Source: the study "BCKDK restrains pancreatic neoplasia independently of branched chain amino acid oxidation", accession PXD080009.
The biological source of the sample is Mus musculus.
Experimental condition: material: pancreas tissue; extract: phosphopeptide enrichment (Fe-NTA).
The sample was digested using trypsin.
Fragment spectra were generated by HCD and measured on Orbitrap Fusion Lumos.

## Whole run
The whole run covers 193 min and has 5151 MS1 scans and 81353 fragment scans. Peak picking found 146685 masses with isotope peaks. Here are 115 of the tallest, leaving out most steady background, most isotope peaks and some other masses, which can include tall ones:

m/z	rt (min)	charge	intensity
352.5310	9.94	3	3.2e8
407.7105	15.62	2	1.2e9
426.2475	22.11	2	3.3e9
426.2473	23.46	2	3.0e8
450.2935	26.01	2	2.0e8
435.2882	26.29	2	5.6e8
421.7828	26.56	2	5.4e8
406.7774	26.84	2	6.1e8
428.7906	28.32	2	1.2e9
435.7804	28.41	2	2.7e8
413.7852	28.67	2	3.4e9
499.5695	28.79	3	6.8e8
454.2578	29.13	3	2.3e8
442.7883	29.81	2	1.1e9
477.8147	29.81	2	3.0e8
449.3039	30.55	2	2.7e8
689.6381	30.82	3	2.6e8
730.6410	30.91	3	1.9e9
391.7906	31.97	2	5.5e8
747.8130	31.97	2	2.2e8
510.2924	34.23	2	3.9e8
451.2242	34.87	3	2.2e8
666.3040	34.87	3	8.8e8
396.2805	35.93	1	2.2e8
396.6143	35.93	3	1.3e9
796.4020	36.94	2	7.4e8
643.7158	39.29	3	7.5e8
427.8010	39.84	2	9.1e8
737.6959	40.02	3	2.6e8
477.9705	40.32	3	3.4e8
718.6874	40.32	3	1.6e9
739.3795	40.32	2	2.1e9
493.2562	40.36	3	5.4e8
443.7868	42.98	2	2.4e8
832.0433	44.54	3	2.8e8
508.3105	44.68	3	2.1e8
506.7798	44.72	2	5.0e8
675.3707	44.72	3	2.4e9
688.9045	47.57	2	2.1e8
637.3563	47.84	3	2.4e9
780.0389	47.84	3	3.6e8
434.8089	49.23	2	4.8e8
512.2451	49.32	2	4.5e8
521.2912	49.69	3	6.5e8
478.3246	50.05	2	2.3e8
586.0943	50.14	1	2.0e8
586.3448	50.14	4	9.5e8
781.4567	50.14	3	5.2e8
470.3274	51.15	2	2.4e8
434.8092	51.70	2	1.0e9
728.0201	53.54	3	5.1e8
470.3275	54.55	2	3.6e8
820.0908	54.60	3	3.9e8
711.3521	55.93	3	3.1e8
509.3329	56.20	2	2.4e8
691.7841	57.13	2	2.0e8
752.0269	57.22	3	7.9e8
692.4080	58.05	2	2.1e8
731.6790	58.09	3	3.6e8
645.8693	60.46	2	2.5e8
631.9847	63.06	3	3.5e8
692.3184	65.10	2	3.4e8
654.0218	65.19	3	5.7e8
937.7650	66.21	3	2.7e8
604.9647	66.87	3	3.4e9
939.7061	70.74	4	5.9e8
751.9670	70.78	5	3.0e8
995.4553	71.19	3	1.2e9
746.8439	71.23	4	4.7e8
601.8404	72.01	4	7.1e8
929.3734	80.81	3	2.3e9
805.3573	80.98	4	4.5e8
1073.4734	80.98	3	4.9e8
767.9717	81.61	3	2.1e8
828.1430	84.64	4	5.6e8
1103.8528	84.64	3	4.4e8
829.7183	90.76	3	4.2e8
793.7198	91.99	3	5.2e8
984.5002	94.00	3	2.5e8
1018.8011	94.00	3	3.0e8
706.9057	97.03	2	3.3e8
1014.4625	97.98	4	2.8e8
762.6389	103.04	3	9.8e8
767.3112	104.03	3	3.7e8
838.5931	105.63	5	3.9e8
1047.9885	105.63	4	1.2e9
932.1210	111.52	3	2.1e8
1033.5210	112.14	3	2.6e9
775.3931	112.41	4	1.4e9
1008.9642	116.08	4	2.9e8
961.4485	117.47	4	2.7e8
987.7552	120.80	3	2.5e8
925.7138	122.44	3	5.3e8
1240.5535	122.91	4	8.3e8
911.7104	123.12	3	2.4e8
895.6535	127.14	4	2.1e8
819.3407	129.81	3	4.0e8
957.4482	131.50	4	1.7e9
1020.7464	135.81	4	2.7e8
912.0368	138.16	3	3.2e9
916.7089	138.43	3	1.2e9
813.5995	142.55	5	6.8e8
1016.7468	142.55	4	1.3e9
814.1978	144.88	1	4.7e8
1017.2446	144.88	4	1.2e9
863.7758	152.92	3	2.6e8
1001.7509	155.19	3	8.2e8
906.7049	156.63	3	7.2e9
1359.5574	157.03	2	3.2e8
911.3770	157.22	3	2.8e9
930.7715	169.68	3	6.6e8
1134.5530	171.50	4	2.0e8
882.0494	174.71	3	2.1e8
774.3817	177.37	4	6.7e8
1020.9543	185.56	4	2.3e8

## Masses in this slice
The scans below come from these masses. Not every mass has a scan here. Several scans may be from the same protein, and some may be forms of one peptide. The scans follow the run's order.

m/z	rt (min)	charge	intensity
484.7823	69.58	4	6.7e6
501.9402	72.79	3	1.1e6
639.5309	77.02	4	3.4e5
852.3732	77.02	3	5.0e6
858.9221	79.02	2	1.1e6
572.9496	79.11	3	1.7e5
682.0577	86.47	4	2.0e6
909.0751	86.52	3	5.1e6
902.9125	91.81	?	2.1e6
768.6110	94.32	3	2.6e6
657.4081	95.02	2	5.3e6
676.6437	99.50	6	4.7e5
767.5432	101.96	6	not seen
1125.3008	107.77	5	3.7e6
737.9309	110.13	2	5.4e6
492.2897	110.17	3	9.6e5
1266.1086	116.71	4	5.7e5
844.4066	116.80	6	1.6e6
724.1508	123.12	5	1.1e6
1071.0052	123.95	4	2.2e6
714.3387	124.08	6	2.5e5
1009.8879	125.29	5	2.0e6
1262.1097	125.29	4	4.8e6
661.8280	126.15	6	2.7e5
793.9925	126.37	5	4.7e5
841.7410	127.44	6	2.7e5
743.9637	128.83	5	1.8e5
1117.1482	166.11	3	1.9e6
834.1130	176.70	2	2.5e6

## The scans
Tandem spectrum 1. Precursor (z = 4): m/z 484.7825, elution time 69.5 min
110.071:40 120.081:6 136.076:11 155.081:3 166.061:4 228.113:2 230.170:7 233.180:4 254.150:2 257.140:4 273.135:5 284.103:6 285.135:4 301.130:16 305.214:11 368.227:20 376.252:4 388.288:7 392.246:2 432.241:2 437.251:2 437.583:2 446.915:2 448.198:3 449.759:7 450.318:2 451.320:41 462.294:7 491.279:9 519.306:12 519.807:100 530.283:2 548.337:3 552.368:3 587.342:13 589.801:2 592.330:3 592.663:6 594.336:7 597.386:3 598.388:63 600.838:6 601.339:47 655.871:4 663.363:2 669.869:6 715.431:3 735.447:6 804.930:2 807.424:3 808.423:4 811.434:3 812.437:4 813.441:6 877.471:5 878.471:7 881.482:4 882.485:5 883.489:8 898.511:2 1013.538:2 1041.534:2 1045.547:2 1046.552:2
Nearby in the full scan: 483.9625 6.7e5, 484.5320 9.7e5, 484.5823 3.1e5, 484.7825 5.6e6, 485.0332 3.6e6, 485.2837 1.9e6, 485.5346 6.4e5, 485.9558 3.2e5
Ranked matches:
* [TMTpro]-ADK[TMTpro]DYHFK[TMTpro] (confidence 99%)
Source protein: Nucleophosmin (Npm1, Q61937)
Ion assignments:
imm. H	110.071
imm. F	120.081
imm. Y	136.076
int HF-CO	257.140
int YH-CO	273.135
int HF	285.135
int YH	301.130
whole tag	305.214
y3++	368.227
b1+	376.252
b6+++	446.915
int YHF	448.198
y4++	449.759
y1+	451.320
b3++	462.294
b2+	491.279
b4++	519.807
int DK[TMTpro]	548.337
b5-H2O++	592.330
y2+	598.388
b5++	601.339
int DK[TMTpro]D	663.363
b6++	669.869
y3+	735.447
y4-NH3+	881.482
y4+	898.511
y5+	1013.538

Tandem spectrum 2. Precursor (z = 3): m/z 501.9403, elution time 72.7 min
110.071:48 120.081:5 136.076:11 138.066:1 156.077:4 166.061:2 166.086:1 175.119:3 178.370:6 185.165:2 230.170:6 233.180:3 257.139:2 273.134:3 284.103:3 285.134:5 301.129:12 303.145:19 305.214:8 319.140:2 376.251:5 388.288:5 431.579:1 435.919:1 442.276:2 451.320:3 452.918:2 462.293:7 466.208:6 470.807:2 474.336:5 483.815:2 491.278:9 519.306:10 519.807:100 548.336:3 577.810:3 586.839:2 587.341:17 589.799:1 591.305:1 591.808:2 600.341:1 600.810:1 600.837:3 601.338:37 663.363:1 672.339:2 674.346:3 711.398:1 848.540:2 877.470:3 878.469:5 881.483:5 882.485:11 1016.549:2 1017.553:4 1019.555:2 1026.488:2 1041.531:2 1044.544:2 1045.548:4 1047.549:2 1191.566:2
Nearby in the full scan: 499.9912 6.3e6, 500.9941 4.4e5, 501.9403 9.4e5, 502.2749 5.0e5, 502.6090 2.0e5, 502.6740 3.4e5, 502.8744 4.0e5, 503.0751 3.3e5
Against scan 1, the neutral mass is about 432.30 Da lighter. The peaks in common include scan 1's b1+, b2+, b3++, b4++ and b5++. Shifted by that mass: that scan's y2+ to 166.086 (y1+ here), y3+ to 303.145 (y2+ here), y4+ to 466.208 (y3+ here).
Ranked matches:
* [TMTpro]-ADK[TMTpro]DYHF (confidence 99%)
Source protein: Nucleophosmin (Npm1, Q61937)
Ion assignments:
imm. H	110.071
imm. F	120.081
imm. Y	136.076
y1+	166.086
int YH-CO	273.134
y2-H2O+	285.134
int YH	301.129
y2+	303.145
whole tag	305.214
b1+	376.251
b3++	462.293
y3+	466.208
b2+	491.278
b4++	519.807
int DK[TMTpro]	548.336
b5++	601.338
int DK[TMTpro]D	663.363
int K[TMTpro]DY	711.398

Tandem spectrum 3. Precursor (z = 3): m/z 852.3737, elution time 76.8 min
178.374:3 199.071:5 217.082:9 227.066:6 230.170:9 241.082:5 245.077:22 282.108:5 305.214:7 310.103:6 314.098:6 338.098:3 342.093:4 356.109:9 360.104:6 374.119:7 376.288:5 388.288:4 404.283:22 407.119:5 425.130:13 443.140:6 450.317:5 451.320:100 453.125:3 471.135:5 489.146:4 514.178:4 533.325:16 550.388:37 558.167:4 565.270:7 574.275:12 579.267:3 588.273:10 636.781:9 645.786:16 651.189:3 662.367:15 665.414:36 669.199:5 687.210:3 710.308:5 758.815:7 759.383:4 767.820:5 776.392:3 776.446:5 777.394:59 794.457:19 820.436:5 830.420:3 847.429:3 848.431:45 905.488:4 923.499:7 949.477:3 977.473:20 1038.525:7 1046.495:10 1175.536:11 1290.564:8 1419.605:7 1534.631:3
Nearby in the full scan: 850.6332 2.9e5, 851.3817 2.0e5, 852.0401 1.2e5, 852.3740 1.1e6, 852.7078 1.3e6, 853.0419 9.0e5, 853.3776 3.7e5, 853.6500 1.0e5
Ranked matches:
* [TMTpro]-VEEDAES[Phospho]EDEDEEDVK[TMTpro] (confidence 99%)
Source protein: Nucleophosmin (Npm1, Q61937)
Ion assignments:
int ED-CO	217.082
int ED-H2O	227.066
int ED	245.077
whole tag	305.214
int DED-H2O	342.093
int EED-H2O	356.109
int DED	360.104
int EED	374.119
a1+	376.288
b1+	404.283
y1+	451.320
int EDED	489.146
b2+	533.325
y2+	550.388
b3+	662.367
y3+	665.414
b4-H2O+	759.383
y4-H2O+	776.446
b4+	777.394
y4+	794.457
a5+	820.436
b5-H2O+	830.420
b5+	848.431
y5-H2O+	905.488
y5+	923.499
a6+	949.477
b6+	977.473
y6+	1038.525
b7-H3PO4+	1046.495
b8-H3PO4+	1175.536
b9-H3PO4+	1290.564
b10-H3PO4+	1419.605
b11-H3PO4+	1534.631

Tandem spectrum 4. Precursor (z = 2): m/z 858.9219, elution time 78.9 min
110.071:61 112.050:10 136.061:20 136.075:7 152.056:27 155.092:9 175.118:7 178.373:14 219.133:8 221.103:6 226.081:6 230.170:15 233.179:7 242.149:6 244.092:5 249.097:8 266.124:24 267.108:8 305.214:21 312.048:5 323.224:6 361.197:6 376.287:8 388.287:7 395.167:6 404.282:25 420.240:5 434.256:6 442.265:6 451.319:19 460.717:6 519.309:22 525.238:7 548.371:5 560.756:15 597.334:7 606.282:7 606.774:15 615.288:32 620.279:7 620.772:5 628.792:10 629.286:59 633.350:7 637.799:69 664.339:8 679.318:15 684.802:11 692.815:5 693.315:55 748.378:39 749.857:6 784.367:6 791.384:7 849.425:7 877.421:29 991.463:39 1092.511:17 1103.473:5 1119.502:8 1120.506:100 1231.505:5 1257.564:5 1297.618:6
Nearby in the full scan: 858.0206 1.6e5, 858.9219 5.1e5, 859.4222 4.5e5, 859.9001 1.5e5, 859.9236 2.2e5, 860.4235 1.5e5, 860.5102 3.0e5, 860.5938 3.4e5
Ranked matches:
* [TMTpro]-VDNDENEHQLSL (confidence 99%)
Source protein: Nucleophosmin (Npm1, Q61937)
Ion assignments:
imm. H	110.071
y2+	219.133
int EN-H2O	226.081
int QL	242.149
int EN	244.092
int EH-H2O	249.097
int HQ	266.124
int EH	267.108
whole tag	305.214
a1+	376.287
int EHQ	395.167
b1+	404.282
y4-H2O+	442.265
b2+	519.309
y5+	597.334
b8-H2O++	620.279
b8-NH3++	620.772
b8++	629.286
b3+	633.350
b9-NH3++	684.802
b9++	693.315
b4+	748.378
b10++	749.857
b11-H2O++	784.367
a5+	849.425
b5+	877.421
b6+	991.463
a7+	1092.511
b7-NH3+	1103.473
b7+	1120.506
b8+	1257.564

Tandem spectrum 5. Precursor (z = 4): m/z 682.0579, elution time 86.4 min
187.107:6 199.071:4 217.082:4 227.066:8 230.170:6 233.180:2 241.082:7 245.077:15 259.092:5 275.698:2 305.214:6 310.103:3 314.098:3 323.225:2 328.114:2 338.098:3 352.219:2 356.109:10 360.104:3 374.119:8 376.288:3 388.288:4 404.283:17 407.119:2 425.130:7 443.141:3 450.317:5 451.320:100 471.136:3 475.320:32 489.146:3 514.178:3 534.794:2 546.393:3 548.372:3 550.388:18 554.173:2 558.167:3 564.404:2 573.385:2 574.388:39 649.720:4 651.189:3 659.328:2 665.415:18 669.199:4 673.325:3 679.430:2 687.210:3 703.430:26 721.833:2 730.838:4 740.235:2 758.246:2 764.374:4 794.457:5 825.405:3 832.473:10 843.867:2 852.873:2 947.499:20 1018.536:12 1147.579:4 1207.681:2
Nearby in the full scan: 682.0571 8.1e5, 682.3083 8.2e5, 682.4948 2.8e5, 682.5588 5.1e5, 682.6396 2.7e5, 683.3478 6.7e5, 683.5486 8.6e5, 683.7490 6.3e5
Compared with scan 3, this peptide measures about 170.10 Da heavier. The peaks in common include that scan's b1+, y1+, y2+, y3+ and y4+. Moved by the same mass: scan 3's b2+ to 703.430 (b4+ here), b3+ to 832.473 (b5+ here), b4+ to 947.499 (b6+ here), b5+ to 1018.536 (b7+ here), b6+ to 1147.579 (b8+ here).
Ranked matches:
* [TMTpro]-VAVEEDAES[Phospho]EDEDEEDVK[TMTpro] (confidence 99%)
Source protein: Nucleophosmin (Npm1, Q61937)
Ion assignments:
int ED-CO	217.082
int ED-H2O	227.066
int EE-H2O	241.082
int ED	245.077
int EE	259.092
y2++	275.698
whole tag	305.214
int EED-H2O	356.109
int DED	360.104
int EED	374.119
a1+	376.288
b1+	404.283
y1+	451.320
b2+	475.320
int EDED	489.146
a3+	546.393
y2+	550.388
b3+	574.388
y3+	665.415
b4+	703.430
y4+	794.457
b5+	832.473
b6+	947.499
b7+	1018.536
b8+	1147.579

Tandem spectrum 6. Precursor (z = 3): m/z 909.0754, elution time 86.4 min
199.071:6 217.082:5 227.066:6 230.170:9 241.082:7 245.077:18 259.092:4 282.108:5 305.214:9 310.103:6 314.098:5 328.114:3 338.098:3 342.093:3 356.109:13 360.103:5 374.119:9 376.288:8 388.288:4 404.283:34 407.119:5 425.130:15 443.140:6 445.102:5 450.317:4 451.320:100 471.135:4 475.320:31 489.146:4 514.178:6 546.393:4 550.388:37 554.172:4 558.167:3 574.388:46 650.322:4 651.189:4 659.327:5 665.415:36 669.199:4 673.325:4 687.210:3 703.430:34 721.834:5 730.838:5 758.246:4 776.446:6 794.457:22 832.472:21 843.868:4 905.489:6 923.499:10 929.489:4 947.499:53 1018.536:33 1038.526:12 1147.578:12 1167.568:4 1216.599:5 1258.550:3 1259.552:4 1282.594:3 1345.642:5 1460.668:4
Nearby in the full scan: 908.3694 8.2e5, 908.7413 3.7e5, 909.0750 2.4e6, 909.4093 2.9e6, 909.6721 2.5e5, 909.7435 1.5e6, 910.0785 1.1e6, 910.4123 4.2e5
The same neutral mass as scan 5, at another charge and at about the same time. Recurring here: that scan's b5+, b6+, b7+, b8+, y1+, y2+, y3+ and y4+.
Ranked matches:
* [TMTpro]-VAVEEDAES[Phospho]EDEDEEDVK[TMTpro] (confidence 99%)
Source protein: Nucleophosmin (Npm1, Q61937)
Ion assignments:
int ED-CO	217.082
int ED-H2O	227.066
int EE-H2O	241.082
int ED	245.077
int EE	259.092
whole tag	305.214
int DED-H2O	342.093
int EED-H2O	356.109
int DED	360.103
int EED	374.119
a1+	376.288
b1+	404.283
y1+	451.320
b2+	475.320
int EDED	489.146
a3+	546.393
y2+	550.388
b3+	574.388
y3+	665.415
b4+	703.430
y4-H2O+	776.446
y4+	794.457
b5+	832.472
y5-H2O+	905.489
y5+	923.499
b6-H2O+	929.489
b6+	947.499
b7+	1018.536
y6+	1038.526
b8+	1147.578
y7+	1167.568
b9-H3PO4+	1216.599
y8+	1282.594
b10-H3PO4+	1345.642
b11-H3PO4+	1460.668

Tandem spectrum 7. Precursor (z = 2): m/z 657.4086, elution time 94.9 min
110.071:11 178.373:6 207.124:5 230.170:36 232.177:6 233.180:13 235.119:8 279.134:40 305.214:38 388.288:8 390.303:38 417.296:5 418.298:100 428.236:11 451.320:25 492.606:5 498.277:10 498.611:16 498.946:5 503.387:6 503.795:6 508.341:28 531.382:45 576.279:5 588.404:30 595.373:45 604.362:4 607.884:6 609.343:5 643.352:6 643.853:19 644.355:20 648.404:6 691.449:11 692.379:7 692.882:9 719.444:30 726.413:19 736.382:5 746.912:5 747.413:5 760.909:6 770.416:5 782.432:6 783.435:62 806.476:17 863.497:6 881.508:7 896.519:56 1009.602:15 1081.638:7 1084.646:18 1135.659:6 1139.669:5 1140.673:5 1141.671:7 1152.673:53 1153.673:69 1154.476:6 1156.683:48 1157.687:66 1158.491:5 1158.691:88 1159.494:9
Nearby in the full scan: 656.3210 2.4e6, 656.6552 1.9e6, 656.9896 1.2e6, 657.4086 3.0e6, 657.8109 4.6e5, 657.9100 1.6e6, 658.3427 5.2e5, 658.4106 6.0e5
Ranked matches:
* [TMTpro]-LLGMSGK[TMTpro] (confidence 99%)
Source protein: Nucleophosmin (Npm1, Q61937)
Ion assignments:
whole tag	305.214
a1+	390.303
b1+	418.298
y1+	451.320
a2+	503.387
y2+	508.341
b2+	531.382
b3+	588.404
y3+	595.373
parent-H2O++	648.404
a4+	691.449
b4+	719.444
y4+	726.413
y5+	783.435
b5+	806.476
b6+	863.497
y6+	896.519

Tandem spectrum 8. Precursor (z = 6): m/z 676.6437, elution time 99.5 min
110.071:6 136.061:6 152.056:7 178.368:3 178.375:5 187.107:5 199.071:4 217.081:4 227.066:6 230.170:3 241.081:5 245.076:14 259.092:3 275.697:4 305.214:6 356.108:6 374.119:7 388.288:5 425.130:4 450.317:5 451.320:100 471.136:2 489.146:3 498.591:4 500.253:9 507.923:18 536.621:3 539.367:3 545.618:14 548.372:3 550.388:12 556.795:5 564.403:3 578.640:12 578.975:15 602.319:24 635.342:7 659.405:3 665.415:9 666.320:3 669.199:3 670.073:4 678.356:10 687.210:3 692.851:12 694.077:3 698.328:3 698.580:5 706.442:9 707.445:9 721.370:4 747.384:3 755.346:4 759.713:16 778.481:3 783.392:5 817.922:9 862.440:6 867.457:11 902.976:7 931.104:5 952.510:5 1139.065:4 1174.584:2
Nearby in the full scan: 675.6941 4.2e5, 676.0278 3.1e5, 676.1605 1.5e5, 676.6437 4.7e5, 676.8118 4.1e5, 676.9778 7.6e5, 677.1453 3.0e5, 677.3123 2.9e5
Against scan 6, the neutral mass is about 1329.61 Da heavier. Shared peaks include scan 6's y1+, y2+ and y3+.
Ranked matches:
* [TMTpro]-C[Carbamidomethyl]GSGPVHISGQHLVAVEEDAES[Phospho]EDEDEEDVK[TMTpro] (confidence 99%)
Source protein: Nucleophosmin (Npm1, Q61937)
Ion assignments:
imm. H	110.071
int ED-CO	217.081
int ED-H2O	227.066
int EE-H2O	241.081
int ED	245.076
int EE	259.092
y2++	275.697
whole tag	305.214
int EED-H2O	356.108
int EED	374.119
y1+	451.320
int EDED	489.146
b7++	500.253
b12+++	507.923
b13+++	545.618
y2+	550.388
b8++	556.795
b14+++	578.640
b14+++ 13C	578.975
b15+++	602.319
b16+++	635.342
y3+	665.415
b4+	666.320
b17+++	678.356
b11++	692.851
b18+++	721.370
b19+++	759.713
b20+++	783.392
b13++	817.922
b6+	862.440
b14++	867.457
b15++	902.976
b16++	952.510
b19++	1139.065
b20++	1174.584

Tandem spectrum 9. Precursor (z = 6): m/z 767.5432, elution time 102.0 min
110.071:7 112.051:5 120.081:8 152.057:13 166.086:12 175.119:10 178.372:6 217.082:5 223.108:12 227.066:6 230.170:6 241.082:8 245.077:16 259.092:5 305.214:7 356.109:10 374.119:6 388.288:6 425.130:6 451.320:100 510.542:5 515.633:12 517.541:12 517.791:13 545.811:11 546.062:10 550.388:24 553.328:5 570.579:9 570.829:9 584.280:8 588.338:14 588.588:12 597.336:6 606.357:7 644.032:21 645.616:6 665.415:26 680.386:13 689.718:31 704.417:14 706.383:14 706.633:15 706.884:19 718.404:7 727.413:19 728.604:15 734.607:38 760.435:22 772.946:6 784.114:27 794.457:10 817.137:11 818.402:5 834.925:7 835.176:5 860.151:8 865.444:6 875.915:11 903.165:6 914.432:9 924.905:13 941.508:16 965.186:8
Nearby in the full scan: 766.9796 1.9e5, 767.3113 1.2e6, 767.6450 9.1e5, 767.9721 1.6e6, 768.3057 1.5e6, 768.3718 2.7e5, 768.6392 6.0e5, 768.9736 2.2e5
Against scan 8, this peptide measures about 545.40 Da heavier. The peaks in common include scan 8's y1+, y2+ and y3+. Shifted by that mass, divided by the ion's charge: that scan's b7++ to 772.946 (b9++ here).
Ranked matches:
* [TMTpro]-LK[TMTpro]C[Carbamidomethyl]GSGPVHIS[Phospho]GQHLVAVEEDAESEDEDEEDVK[TMTpro] (confidence 55%)
* [TMTpro]-LK[TMTpro]C[Carbamidomethyl]GSGPVHISGQHLVAVEEDAES[Phospho]EDEDEEDVK[TMTpro] (confidence 35%)
These differ only in where the modification sits.
Source protein: Nucleophosmin (Npm1, Q61937)
Ion assignments (top candidate):
imm. H	110.071
whole tag	305.214
int EED-H2O	356.109
int EED	374.119
y1+	451.320
b9+++	515.633
y2+	550.388
b10+++	553.328
b6++	606.357
y3+	665.415
b8++	704.417
b9++	772.946
y4+	794.457

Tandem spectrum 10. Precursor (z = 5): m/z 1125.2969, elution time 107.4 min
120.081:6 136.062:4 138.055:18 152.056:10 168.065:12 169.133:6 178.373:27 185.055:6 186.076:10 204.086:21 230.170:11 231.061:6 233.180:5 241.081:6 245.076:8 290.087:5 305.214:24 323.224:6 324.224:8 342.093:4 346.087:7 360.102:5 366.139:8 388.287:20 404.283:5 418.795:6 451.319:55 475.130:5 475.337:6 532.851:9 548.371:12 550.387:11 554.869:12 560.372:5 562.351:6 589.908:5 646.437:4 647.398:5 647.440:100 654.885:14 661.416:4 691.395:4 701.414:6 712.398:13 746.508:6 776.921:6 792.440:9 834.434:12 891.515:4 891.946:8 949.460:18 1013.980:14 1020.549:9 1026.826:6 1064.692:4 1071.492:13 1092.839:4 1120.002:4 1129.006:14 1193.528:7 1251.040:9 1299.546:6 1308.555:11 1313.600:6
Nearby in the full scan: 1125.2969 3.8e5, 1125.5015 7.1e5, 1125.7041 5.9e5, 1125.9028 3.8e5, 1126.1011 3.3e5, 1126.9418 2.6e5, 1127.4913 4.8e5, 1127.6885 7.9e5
Ranked matches:
* [TMTpro]-VK[TMTpro]LDEDDEDDDEDDEDDEDDDDDDFDEEETEEK[TMTpro]VPVK[TMTpro] as its M+1 isotope (confidence 99%)
Source protein: Nucleophosmin (Npm1, Q61937)
Ion assignments:
imm. F	120.081
int DD	231.061
int DE	245.076
whole tag	305.214
y3++	324.224
int DED-H2O	342.093
int DDD	346.087
int DED	360.102
b1+	404.283
b2++	418.795
y1+	451.319
int DEDD	475.130
b3++	475.337
b4++	532.851
y2+	550.387
int EK[TMTpro]	562.351
y5++	589.908
y3+	647.440
b6++	654.885
int K[TMTpro]LD	661.416
int EEK[TMTpro]	691.395
b7++	712.398
y4+	746.508
b8++	776.921
int TEEK[TMTpro]	792.440
b9++	834.434
b10++	891.946
b11++	949.460
b12++	1013.980
y12++	1020.549
b4+	1064.692
b13++	1071.492
b14-H2O++	1120.002
b14++	1129.006
b15++	1193.528
b16++	1251.040
b17-H2O++	1299.546
b17++	1308.555

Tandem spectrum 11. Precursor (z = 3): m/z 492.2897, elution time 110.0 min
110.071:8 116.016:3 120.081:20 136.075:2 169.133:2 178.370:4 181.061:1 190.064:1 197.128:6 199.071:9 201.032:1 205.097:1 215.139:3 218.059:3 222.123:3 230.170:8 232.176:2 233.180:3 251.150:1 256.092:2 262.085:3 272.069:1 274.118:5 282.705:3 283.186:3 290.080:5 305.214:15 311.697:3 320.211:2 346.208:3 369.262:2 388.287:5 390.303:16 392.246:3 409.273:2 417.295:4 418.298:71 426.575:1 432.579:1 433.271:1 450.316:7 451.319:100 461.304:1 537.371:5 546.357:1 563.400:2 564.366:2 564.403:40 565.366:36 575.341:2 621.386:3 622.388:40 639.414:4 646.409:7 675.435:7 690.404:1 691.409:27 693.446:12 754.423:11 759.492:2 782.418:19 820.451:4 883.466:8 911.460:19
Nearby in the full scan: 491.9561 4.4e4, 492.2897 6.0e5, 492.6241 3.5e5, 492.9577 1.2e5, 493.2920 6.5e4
Ranked matches:
* [TMTpro]-LFGC[Carbamidomethyl]ELK[TMTpro] (confidence 99%)
Source protein: Nucleophosmin (Npm1, Q61937)
Ion assignments:
imm. F	120.081
int GC[Carbamidomethyl]-CO	190.064
int FG	205.097
int GC[Carbamidomethyl]	218.059
int C[Carbamidomethyl]E-CO	262.085
int C[Carbamidomethyl]E-H2O	272.069
y2++	282.705
int C[Carbamidomethyl]E	290.080
whole tag	305.214
a1+	390.303
b1+	418.298
y1+	451.319
a2+	537.371
y2+	564.403
b2+	565.366
b3+	622.388
y3-H2O+	675.435
y3+	693.446
a4+	754.423
b4+	782.418
a5+	883.466
b5+	911.460

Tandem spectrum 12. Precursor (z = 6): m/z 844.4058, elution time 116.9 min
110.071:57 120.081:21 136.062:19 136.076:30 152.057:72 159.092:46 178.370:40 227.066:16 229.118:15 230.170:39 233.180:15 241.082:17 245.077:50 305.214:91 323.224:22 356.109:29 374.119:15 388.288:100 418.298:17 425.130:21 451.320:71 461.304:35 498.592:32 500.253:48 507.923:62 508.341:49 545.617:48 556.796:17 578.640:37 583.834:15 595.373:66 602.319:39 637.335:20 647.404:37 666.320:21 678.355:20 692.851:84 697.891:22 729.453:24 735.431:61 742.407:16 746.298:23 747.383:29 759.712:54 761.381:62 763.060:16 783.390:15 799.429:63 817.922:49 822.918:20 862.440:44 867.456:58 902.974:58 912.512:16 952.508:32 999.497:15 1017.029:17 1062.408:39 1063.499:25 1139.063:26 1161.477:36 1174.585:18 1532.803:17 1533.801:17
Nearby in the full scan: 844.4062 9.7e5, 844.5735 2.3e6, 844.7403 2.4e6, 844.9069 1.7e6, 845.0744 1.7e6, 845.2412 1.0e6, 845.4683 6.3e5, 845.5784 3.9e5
Against scan 8, the neutral mass is about 1006.57 Da heavier. Shared peaks include scan 8's b15+++, b16++, b17+++, b19++, b19+++, b20++, b20+++ and y1+.
Ranked matches:
* [TMTpro]-C[Carbamidomethyl]GSGPVHISGQHLVAVEEDAES[Phospho]EDEDEEDVK[TMTpro]LLGM[Oxidation]SGK[TMTpro] (confidence 99%)
Source protein: Nucleophosmin (Npm1, Q61937)
Ion assignments:
imm. H	110.071
int ED-H2O	227.066
int VE	229.118
int ED	245.077
whole tag	305.214
int EED-H2O	356.109
int EED	374.119
y1+	451.320
b7++	500.253
b12+++	507.923
y2+	508.341
b13+++	545.617
b8++	556.796
b14+++	578.640
y3+	595.373
b15+++	602.319
int DVK[TMTpro]	647.404
b4+	666.320
b17+++	678.355
b11++	692.851
y8++	729.453
y5-CH4SO+	735.431
y4+	742.407
b19+++	759.712
b12++	761.381
b20+++	783.390
y5+	799.429
b13++	817.922
b6+	862.440
b14++	867.456
b15++	902.974
y6+	912.512
b16++	952.508
b7+	999.497
b17++	1017.029
b19++	1139.063
b20++	1174.585

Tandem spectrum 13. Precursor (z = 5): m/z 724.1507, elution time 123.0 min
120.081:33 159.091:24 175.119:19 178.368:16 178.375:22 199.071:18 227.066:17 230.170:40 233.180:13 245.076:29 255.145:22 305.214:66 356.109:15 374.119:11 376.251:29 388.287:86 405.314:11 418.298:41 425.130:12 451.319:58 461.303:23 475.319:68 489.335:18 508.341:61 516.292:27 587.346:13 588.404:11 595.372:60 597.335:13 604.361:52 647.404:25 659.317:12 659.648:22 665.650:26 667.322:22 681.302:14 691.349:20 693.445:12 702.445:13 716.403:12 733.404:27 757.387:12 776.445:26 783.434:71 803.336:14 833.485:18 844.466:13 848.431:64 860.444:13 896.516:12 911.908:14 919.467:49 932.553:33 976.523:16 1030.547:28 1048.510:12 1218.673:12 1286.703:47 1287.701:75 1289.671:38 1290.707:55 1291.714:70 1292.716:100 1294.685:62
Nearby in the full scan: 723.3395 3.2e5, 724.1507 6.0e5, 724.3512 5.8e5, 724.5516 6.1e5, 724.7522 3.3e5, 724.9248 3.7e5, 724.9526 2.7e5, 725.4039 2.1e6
Relative to scan 12, this peptide measures about 1444.67 Da lighter. Recurring here: scan 12's y1+, y2+ and y3+.
Ranked matches:
* [TMTpro]-AVEEDAES[Phospho]EDEDEEDVK[TMTpro]LLGMSGK[TMTpro] (confidence 99%)
Source protein: Nucleophosmin (Npm1, Q61937)
Ion assignments:
whole tag	305.214
int EED-H2O	356.109
int EED	374.119
b1+	376.251
y1+	451.319
b2+	475.319
y2+	508.341
y3+	595.372
b3+	604.361
int DVK[TMTpro]	647.404
b4+	733.404
int EDVK[TMTpro]	776.445
y5+	783.434
b5+	848.431
y6+	896.516
b6+	919.467
b7+	1048.510

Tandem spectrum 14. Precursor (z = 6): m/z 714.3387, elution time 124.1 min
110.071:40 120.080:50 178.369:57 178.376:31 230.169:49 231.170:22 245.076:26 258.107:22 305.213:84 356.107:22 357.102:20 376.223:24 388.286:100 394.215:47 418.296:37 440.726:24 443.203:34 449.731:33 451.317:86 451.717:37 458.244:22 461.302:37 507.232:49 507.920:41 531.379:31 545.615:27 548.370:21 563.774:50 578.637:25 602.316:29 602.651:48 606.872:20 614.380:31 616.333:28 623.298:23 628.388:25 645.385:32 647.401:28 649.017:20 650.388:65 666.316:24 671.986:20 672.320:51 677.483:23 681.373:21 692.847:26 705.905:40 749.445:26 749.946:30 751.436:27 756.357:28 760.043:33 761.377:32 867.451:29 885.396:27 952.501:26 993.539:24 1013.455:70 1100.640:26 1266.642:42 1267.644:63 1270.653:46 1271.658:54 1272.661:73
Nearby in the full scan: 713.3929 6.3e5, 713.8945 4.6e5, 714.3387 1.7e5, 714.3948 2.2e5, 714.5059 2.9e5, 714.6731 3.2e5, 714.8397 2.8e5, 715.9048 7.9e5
Ranked matches: none found

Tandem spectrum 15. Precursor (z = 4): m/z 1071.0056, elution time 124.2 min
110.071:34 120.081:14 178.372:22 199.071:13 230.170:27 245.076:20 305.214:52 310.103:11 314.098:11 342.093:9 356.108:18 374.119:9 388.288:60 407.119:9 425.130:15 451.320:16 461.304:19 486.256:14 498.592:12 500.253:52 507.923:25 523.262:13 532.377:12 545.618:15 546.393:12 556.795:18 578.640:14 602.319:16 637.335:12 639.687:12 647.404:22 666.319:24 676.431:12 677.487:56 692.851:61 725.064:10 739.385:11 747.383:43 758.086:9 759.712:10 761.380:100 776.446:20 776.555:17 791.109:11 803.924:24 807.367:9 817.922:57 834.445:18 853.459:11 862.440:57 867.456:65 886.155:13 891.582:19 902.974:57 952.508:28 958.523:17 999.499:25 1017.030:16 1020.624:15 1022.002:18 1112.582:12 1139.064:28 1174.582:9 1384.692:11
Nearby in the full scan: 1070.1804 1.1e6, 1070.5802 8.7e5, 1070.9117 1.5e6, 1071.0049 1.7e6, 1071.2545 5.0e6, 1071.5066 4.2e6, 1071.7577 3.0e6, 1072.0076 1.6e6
Against scan 8, the neutral mass is about 226.17 Da heavier. Recurring here: that scan's b14++, b14+++, b15++, b15+++, b16++, b19++, b19+++ and b20++. Moved by the same mass: that scan's y1+ to 677.487 (y3+ here), y2+ to 776.555 (y4+ here), y3+ to 891.582 (y5+ here).
Ranked matches:
* [TMTpro]-C[Carbamidomethyl]GSGPVHISGQHLVAVEEDAES[Phospho]EDEDEEDVK[TMTpro]LL (confidence 99%)
Source protein: Nucleophosmin (Npm1, Q61937)
Ion assignments:
imm. H	110.071
int ED	245.076
whole tag	305.214
int EED-H2O	356.108
int EED	374.119
b7++	500.253
b12+++	507.923
int VK[TMTpro]	532.377
b13+++	545.618
int K[TMTpro]L	546.393
b8++	556.795
b14+++	578.640
b15+++	602.319
int DVK[TMTpro]	647.404
b4+	666.319
y3+	677.487
b11++	692.851
b19+++	759.712
b12++	761.380
int EDVK[TMTpro]	776.446
y4+	776.555
b13++	817.922
a6+	834.445
b6+	862.440
b14++	867.456
y5+	891.582
b15++	902.974
b16++	952.508
b7+	999.499
b17++	1017.030
y6+	1020.624
b8+	1112.582
b19++	1139.064
b20++	1174.582
b11+	1384.692

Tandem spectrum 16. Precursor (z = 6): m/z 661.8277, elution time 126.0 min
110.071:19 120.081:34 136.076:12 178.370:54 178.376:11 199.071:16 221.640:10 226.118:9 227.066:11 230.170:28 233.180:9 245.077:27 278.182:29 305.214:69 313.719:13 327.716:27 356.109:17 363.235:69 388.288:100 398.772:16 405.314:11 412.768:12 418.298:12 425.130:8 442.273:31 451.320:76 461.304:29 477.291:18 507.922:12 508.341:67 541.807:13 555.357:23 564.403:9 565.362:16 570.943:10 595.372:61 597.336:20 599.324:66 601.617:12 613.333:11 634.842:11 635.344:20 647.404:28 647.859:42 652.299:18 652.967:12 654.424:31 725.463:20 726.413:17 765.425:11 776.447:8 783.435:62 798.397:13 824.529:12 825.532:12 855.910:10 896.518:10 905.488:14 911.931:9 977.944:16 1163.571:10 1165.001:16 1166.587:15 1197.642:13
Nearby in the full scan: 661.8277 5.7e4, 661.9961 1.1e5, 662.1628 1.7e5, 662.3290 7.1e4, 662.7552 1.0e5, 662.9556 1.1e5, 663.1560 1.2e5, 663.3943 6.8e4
Relative to scan 13, the neutral mass is about 349.21 Da heavier. Shared peaks include scan 13's y1+, y2+, y3+, y5+ and y6+. Moved by the same mass: scan 13's b1+ to 725.463 (b4+ here), b2+ to 824.529 (b5+ here), b5+ to 1197.642 (b8+ here).
Ranked matches:
* [TMTpro]-HLVAVEEDAES[Phospho]EDEDEEDVK[TMTpro]LLGMSGK[TMTpro] (confidence 99%)
Source protein: Nucleophosmin (Npm1, Q61937)
Ion assignments:
imm. H	110.071
b1++	221.640
int ED-H2O	227.066
int ED	245.077
b2++	278.182
whole tag	305.214
b3++	327.716
b4++	363.235
b5++	412.768
b1+	442.273
y1+	451.320
b6++	477.291
y2+	508.341
b7++	541.807
b2+	555.357
y3+	595.372
b8++	599.324
b9++	634.842
int DVK[TMTpro]	647.404
b3+	654.424
b4+	725.463
y4+	726.413
y5-H2O+	765.425
int EDVK[TMTpro]	776.447
y5+	783.435
b12-H3PO4++	798.397
b5+	824.529
b5+ 13C	825.532
b13-H3PO4++	855.910
y6+	896.518
b15-H3PO4++	977.944
b8+	1197.642

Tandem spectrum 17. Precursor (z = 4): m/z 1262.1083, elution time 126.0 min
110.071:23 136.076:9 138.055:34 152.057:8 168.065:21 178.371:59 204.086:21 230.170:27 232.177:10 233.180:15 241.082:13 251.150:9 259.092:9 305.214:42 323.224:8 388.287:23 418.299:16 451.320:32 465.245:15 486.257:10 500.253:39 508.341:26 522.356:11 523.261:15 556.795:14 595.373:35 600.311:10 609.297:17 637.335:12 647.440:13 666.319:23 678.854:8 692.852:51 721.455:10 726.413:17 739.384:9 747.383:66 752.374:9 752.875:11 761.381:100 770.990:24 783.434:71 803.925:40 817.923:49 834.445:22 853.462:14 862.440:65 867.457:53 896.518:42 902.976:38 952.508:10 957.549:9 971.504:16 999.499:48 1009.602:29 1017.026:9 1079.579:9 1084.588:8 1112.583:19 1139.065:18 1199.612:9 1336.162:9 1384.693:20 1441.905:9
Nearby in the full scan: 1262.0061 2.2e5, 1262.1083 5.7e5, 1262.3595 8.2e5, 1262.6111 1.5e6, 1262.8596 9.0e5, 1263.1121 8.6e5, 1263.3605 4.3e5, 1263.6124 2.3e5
Compared with scan 12, the neutral mass is about 15.99 Da lighter. Recurring here: scan 12's b14++, b15++, b16++, b17++, b19++, y1+, y2+ and y3+. Shifted by that mass, divided by the ion's charge: that scan's y4+ to 726.413, y5+ to 783.434, y6+ to 896.518, y8++ to 721.455.
Ranked matches:
* [TMTpro]-C[Carbamidomethyl]GSGPVHISGQHLVAVEEDAES[Phospho]EDEDEEDVK[TMTpro]LLGMSGK[TMTpro] (confidence 99%)
Source protein: Nucleophosmin (Npm1, Q61937)
Ion assignments:
imm. H	110.071
int EE-H2O	241.082
int HI	251.150
int EE	259.092
whole tag	305.214
y1+	451.320
b1+	465.245
b7++	500.253
y2+	508.341
b8++	556.795
y3+	595.373
b9++	600.311
b3+	609.297
b4+	666.319
b11++	692.852
y8++	721.455
y4+	726.413
b12-H2O++	752.374
b12-H2O++ 13C	752.875
b12++	761.381
y9++	770.990
y5+	783.434
b13++	817.923
a6+	834.445
b6+	862.440
b14++	867.457
y6+	896.518
b15++	902.976
b16++	952.508
y12++	957.549
a7+	971.504
b7+	999.499
y7+	1009.602
b17++	1017.026
y14++	1079.579
a8+	1084.588
b8+	1112.583
b19++	1139.065
b9+	1199.612
y19-H3PO4++	1336.162
b11+	1384.693
y8+	1441.905

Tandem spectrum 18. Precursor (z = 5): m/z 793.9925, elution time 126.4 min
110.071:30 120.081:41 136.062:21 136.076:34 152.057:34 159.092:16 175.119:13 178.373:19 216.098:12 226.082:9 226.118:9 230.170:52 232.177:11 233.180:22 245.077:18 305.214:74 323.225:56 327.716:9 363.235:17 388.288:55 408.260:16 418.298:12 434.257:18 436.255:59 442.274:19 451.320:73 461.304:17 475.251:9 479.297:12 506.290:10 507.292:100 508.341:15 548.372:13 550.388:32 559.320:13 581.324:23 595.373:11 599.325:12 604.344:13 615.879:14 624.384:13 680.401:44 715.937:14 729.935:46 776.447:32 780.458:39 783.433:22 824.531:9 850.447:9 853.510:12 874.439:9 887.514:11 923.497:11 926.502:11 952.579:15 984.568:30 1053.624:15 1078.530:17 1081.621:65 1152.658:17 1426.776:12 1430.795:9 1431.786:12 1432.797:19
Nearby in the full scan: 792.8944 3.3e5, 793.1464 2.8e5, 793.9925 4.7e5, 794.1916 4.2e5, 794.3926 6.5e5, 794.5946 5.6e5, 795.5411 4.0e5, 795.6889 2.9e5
The same neutral mass as scan 16, at another charge and at about the same time. Recurring here: scan 16's b3++, b4++, b5+, b8++, y1+, y2+, y3+ and y5+.
Ranked matches:
* [TMTpro]-HLVAVEEDAES[Phospho]EDEDEEDVK[TMTpro]LLGMSGK[TMTpro] (confidence 90%)
Source protein: Nucleophosmin (Npm1, Q61937)
Ion assignments:
imm. H	110.071
whole tag	305.214
b3++	327.716
b4++	363.235
b1+	442.274
y1+	451.320
y2+	508.341
y3+	595.373
b8++	599.325
y5+	783.433
b5+	824.531

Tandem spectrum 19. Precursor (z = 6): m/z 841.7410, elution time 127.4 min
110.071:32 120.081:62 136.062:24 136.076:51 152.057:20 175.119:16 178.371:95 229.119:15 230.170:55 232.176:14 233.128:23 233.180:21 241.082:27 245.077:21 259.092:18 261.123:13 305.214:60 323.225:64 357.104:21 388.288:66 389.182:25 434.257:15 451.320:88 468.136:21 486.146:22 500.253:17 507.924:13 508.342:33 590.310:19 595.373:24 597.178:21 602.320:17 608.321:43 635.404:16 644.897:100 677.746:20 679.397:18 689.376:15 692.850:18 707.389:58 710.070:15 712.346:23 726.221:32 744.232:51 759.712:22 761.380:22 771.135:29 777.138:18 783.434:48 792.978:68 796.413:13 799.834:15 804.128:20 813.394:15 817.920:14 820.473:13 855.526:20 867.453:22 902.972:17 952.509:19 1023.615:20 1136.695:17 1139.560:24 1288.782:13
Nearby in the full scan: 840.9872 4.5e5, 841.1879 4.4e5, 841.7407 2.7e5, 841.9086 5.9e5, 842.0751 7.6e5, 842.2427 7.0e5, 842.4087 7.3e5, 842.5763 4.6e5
Same neutral mass as scan 17, at another charge. Shared peaks include scan 17's b13++, b14++, b15++, b16++, y1+, y2+, y3+ and y5+.
Ranked matches:
* [TMTpro]-C[Carbamidomethyl]GSGPVHISGQHLVAVEEDAES[Phospho]EDEDEEDVK[TMTpro]LLGMSGK[TMTpro] (confidence 90%)
Source protein: Nucleophosmin (Npm1, Q61937)
Ion assignments:
imm. H	110.071
whole tag	305.214
int LGMS	389.182
y1+	451.320
b7++	500.253
b12+++	507.924
y2+	508.342
y3+	595.373
b15+++	602.320
b11++	692.850
b19+++	759.712
b12++	761.380
y5+	783.434
b13++	817.920
b14++	867.453
b15++	902.972
b16++	952.509

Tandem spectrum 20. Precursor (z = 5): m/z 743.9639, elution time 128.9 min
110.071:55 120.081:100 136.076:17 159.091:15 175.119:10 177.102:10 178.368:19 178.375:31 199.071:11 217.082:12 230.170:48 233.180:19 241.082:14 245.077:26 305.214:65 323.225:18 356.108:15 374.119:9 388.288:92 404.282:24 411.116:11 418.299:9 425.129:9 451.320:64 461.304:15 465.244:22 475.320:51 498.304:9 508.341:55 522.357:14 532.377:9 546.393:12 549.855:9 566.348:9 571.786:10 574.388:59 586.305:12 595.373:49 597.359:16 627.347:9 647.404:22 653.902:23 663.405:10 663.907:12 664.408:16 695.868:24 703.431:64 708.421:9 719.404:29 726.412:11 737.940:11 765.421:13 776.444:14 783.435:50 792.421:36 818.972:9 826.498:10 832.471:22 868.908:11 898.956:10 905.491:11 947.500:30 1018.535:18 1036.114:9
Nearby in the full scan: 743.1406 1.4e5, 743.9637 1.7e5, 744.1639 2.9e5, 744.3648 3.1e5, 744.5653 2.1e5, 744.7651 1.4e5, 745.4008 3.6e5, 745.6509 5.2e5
Relative to scan 13, the neutral mass is about 99.07 Da heavier. Recurring here: scan 13's y1+, y2+, y3+ and y5+. Shifted by that mass: scan 13's b1+ to 475.320 (b2+ here), b2+ to 574.388 (b3+ here), b3+ to 703.431 (b4+ here), b4+ to 832.471 (b5+ here), b5+ to 947.500 (b6+ here).
Ranked matches:
* [TMTpro]-VAVEEDAES[Phospho]EDEDEEDVK[TMTpro]LLGMSGK[TMTpro] (confidence 99%)
Source protein: Nucleophosmin (Npm1, Q61937)
Ion assignments:
whole tag	305.214
int EED-H2O	356.108
int EED	374.119
b1+	404.282
y1+	451.320
b2+	475.320
y2+	508.341
a3+	546.393
b3+	574.388
y3+	595.373
int DVK[TMTpro]	647.404
b4+	703.431
y4+	726.412
y5-H2O+	765.421
int EDVK[TMTpro]	776.444
y5+	783.435
b5+	832.471
b6+	947.500
b7+	1018.535

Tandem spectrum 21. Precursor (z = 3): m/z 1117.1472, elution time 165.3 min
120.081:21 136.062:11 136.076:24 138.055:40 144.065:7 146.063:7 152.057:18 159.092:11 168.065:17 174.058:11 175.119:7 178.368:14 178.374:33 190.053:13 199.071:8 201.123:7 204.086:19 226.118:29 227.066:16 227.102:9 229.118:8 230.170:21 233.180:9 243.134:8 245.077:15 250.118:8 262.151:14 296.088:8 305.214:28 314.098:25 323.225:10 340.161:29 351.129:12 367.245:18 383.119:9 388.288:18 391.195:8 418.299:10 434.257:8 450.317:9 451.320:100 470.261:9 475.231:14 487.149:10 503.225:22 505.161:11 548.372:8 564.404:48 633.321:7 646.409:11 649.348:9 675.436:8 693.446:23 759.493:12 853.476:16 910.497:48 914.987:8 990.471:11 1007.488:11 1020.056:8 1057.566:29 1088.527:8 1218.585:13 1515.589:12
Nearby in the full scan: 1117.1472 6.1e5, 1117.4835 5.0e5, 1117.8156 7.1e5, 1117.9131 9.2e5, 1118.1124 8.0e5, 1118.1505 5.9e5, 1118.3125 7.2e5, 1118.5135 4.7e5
Against scan 11, this peptide measures about 1874.57 Da heavier. Shared peaks include scan 11's y1+, y2+ and y3+.
Ranked matches:
* [Acetyl]-MEDSMDM[Oxidation]DMS[Phospho]PLRPQNYLFGC[Carbamidomethyl]ELK[TMTpro] (confidence 80%)
Source protein: Nucleophosmin (Npm1, Q61937), if the peptide is right
Ion assignments:
imm. F	120.081
imm. Y	136.076
a1+	146.063
b1+	174.058
whole tag	305.214
int PQN	340.161
int PLR	367.245
int NYL	391.195
y1+	451.320
b4-H2O+	487.149
int PQNY	503.225
b4+	505.161
y2+	564.404
y3-H2O+	675.436
y3+	693.446
y4+	853.476
y5+	910.497
y12++	914.987
y14++	1020.056
y6+	1057.566

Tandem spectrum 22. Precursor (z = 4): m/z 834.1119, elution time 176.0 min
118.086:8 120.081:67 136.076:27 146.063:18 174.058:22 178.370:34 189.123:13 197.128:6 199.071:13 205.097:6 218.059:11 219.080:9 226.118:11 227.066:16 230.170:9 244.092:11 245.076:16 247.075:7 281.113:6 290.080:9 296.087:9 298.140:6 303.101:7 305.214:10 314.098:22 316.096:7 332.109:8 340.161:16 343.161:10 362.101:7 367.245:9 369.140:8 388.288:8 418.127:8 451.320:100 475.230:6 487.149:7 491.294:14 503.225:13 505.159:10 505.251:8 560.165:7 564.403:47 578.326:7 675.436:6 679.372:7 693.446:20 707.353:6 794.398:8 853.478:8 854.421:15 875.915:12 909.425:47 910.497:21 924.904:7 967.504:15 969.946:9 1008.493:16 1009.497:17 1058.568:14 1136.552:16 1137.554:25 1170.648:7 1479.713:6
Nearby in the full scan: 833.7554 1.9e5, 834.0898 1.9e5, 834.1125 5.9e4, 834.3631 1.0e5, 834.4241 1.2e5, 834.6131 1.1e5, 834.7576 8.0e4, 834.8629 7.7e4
Against scan 11, the neutral mass is about 1858.57 Da heavier. The peaks in common include that scan's y1+, y2+ and y3+.
Ranked matches:
* [Acetyl]-MEDSMDMDMS[Phospho]PLRPQNYLFGC[Carbamidomethyl]ELK[TMTpro] (confidence 85%)
Source protein: Nucleophosmin (Npm1, Q61937)
Ion assignments:
imm. F	120.081
imm. Y	136.076
a1+	146.063
b1+	174.058
b2+	303.101
whole tag	305.214
int EDS-H2O	314.098
int EDS	332.109
int PQN	340.161
int DMD	362.101
int PLR	367.245
b3+	418.127
y1+	451.320
b4-H2O+	487.149
int PQNY	503.225
b4+	505.159
y2+	564.403
y3-H2O+	675.436
y3+	693.446
y4+	853.478
y5+	910.497
y7+	1170.648

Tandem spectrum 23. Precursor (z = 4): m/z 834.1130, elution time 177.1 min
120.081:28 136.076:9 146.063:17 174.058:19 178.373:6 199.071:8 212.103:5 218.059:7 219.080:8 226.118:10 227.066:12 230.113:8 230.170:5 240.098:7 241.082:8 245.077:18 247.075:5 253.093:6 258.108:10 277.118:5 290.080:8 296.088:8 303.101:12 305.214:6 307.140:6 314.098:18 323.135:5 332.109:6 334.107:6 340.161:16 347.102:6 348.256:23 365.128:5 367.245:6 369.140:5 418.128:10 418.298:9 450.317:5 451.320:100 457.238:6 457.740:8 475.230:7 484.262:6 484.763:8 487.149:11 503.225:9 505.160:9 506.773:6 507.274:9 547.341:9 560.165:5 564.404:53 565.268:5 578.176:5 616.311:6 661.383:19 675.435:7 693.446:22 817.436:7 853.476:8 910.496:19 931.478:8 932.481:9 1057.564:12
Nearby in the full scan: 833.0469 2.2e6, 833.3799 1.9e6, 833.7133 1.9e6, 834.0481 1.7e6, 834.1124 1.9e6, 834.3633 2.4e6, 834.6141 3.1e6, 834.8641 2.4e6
The same precursor as scan 22. Recurring here: that scan's b2+, b3+, b4+, y1+, y2+, y3+, y4+ and y5+.
Ranked matches:
* [Acetyl]-MEDSMDMDMS[Phospho]PLRPQNYLFGC[Carbamidomethyl]ELK[TMTpro] (confidence 85%)
Source protein: Nucleophosmin (Npm1, Q61937)
Ion assignments:
imm. F	120.081
imm. Y	136.076
a1+	146.063
b1+	174.058
int GC[Carbamidomethyl]	218.059
int SM	219.080
int PQ	226.118
int ED-H2O	227.066
int ED	245.077
int MD	247.075
int C[Carbamidomethyl]E	290.080
b2+	303.101
whole tag	305.214
int EDS-H2O	314.098
int EDS	332.109
int DSM	334.107
int PQN	340.161
int GC[Carbamidomethyl]E	347.102
int FGC[Carbamidomethyl]	365.128
int PLR	367.245
b3+	418.128
y1+	451.320
b4-H2O+	487.149
int PQNY	503.225
b4+	505.160
y2+	564.404
int PQNYL	616.311
y3-H2O+	675.435
y3+	693.446
y4+	853.476
y5+	910.496
y6+	1057.564

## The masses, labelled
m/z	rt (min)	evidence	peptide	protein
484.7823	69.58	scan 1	[TMTpro]-ADK[TMTpro]DYHFK[TMTpro]	Npm1
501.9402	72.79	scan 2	[TMTpro]-ADK[TMTpro]DYHF	Npm1
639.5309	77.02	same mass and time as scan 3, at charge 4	[TMTpro]-VEEDAES[Phospho]EDEDEEDVK[TMTpro]	Npm1
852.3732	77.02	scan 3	[TMTpro]-VEEDAES[Phospho]EDEDEEDVK[TMTpro]	Npm1
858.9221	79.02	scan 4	[TMTpro]-VDNDENEHQLSL	Npm1
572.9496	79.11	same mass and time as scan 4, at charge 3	[TMTpro]-VDNDENEHQLSL	Npm1
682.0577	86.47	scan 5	[TMTpro]-VAVEEDAES[Phospho]EDEDEEDVK[TMTpro]	Npm1
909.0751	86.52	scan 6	[TMTpro]-VAVEEDAES[Phospho]EDEDEEDVK[TMTpro]	Npm1
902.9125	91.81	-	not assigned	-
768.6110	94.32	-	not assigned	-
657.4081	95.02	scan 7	[TMTpro]-LLGMSGK[TMTpro]	Npm1
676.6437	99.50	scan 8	[TMTpro]-C[Carbamidomethyl]GSGPVHISGQHLVAVEEDAES[Phospho]EDEDEEDVK[TMTpro]	Npm1
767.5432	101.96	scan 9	[TMTpro]-LK[TMTpro]C[Carbamidomethyl]GSGPVHIS[Phospho]GQHLVAVEEDAESEDEDEEDVK[TMTpro] (site uncertain)	Npm1
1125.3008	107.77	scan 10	[TMTpro]-VK[TMTpro]LDEDDEDDDEDDEDDEDDDDDDFDEEETEEK[TMTpro]VPVK[TMTpro] as its M+1 isotope	Npm1
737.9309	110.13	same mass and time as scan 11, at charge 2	[TMTpro]-LFGC[Carbamidomethyl]ELK[TMTpro]	Npm1
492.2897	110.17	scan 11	[TMTpro]-LFGC[Carbamidomethyl]ELK[TMTpro]	Npm1
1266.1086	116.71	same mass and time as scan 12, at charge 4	[TMTpro]-C[Carbamidomethyl]GSGPVHISGQHLVAVEEDAES[Phospho]EDEDEEDVK[TMTpro]LLGM[Oxidation]SGK[TMTpro]	Npm1
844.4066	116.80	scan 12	[TMTpro]-C[Carbamidomethyl]GSGPVHISGQHLVAVEEDAES[Phospho]EDEDEEDVK[TMTpro]LLGM[Oxidation]SGK[TMTpro]	Npm1
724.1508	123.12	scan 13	[TMTpro]-AVEEDAES[Phospho]EDEDEEDVK[TMTpro]LLGMSGK[TMTpro]	Npm1
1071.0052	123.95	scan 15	[TMTpro]-C[Carbamidomethyl]GSGPVHISGQHLVAVEEDAES[Phospho]EDEDEEDVK[TMTpro]LL	Npm1
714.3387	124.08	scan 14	not assigned	-
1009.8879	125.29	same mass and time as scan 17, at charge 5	[TMTpro]-C[Carbamidomethyl]GSGPVHISGQHLVAVEEDAES[Phospho]EDEDEEDVK[TMTpro]LLGMSGK[TMTpro]	Npm1
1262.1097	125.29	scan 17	[TMTpro]-C[Carbamidomethyl]GSGPVHISGQHLVAVEEDAES[Phospho]EDEDEEDVK[TMTpro]LLGMSGK[TMTpro]	Npm1
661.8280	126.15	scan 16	[TMTpro]-HLVAVEEDAES[Phospho]EDEDEEDVK[TMTpro]LLGMSGK[TMTpro]	Npm1
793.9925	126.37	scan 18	[TMTpro]-HLVAVEEDAES[Phospho]EDEDEEDVK[TMTpro]LLGMSGK[TMTpro]	Npm1
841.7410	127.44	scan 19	[TMTpro]-C[Carbamidomethyl]GSGPVHISGQHLVAVEEDAES[Phospho]EDEDEEDVK[TMTpro]LLGMSGK[TMTpro]	Npm1
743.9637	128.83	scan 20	[TMTpro]-VAVEEDAES[Phospho]EDEDEEDVK[TMTpro]LLGMSGK[TMTpro]	Npm1
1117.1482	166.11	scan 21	[Acetyl]-MEDSMDM[Oxidation]DMS[Phospho]PLRPQNYLFGC[Carbamidomethyl]ELK[TMTpro] (uncertain)	Npm1, if the peptide is right
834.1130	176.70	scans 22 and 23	[Acetyl]-MEDSMDMDMS[Phospho]PLRPQNYLFGC[Carbamidomethyl]ELK[TMTpro]	Npm1

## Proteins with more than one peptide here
- Scans 1, 2, 3, 4, 5, 6, 7, 8, 9, 10, 11, 12, 13, 15, 16, 17, 18, 19, 20, 22 and 23: 16 peptides of Nucleophosmin (Npm1, Q61937). These scans cover residues 1-44, 102-141 and 156-192 of its 292 residues. Scan 21 may belong here too.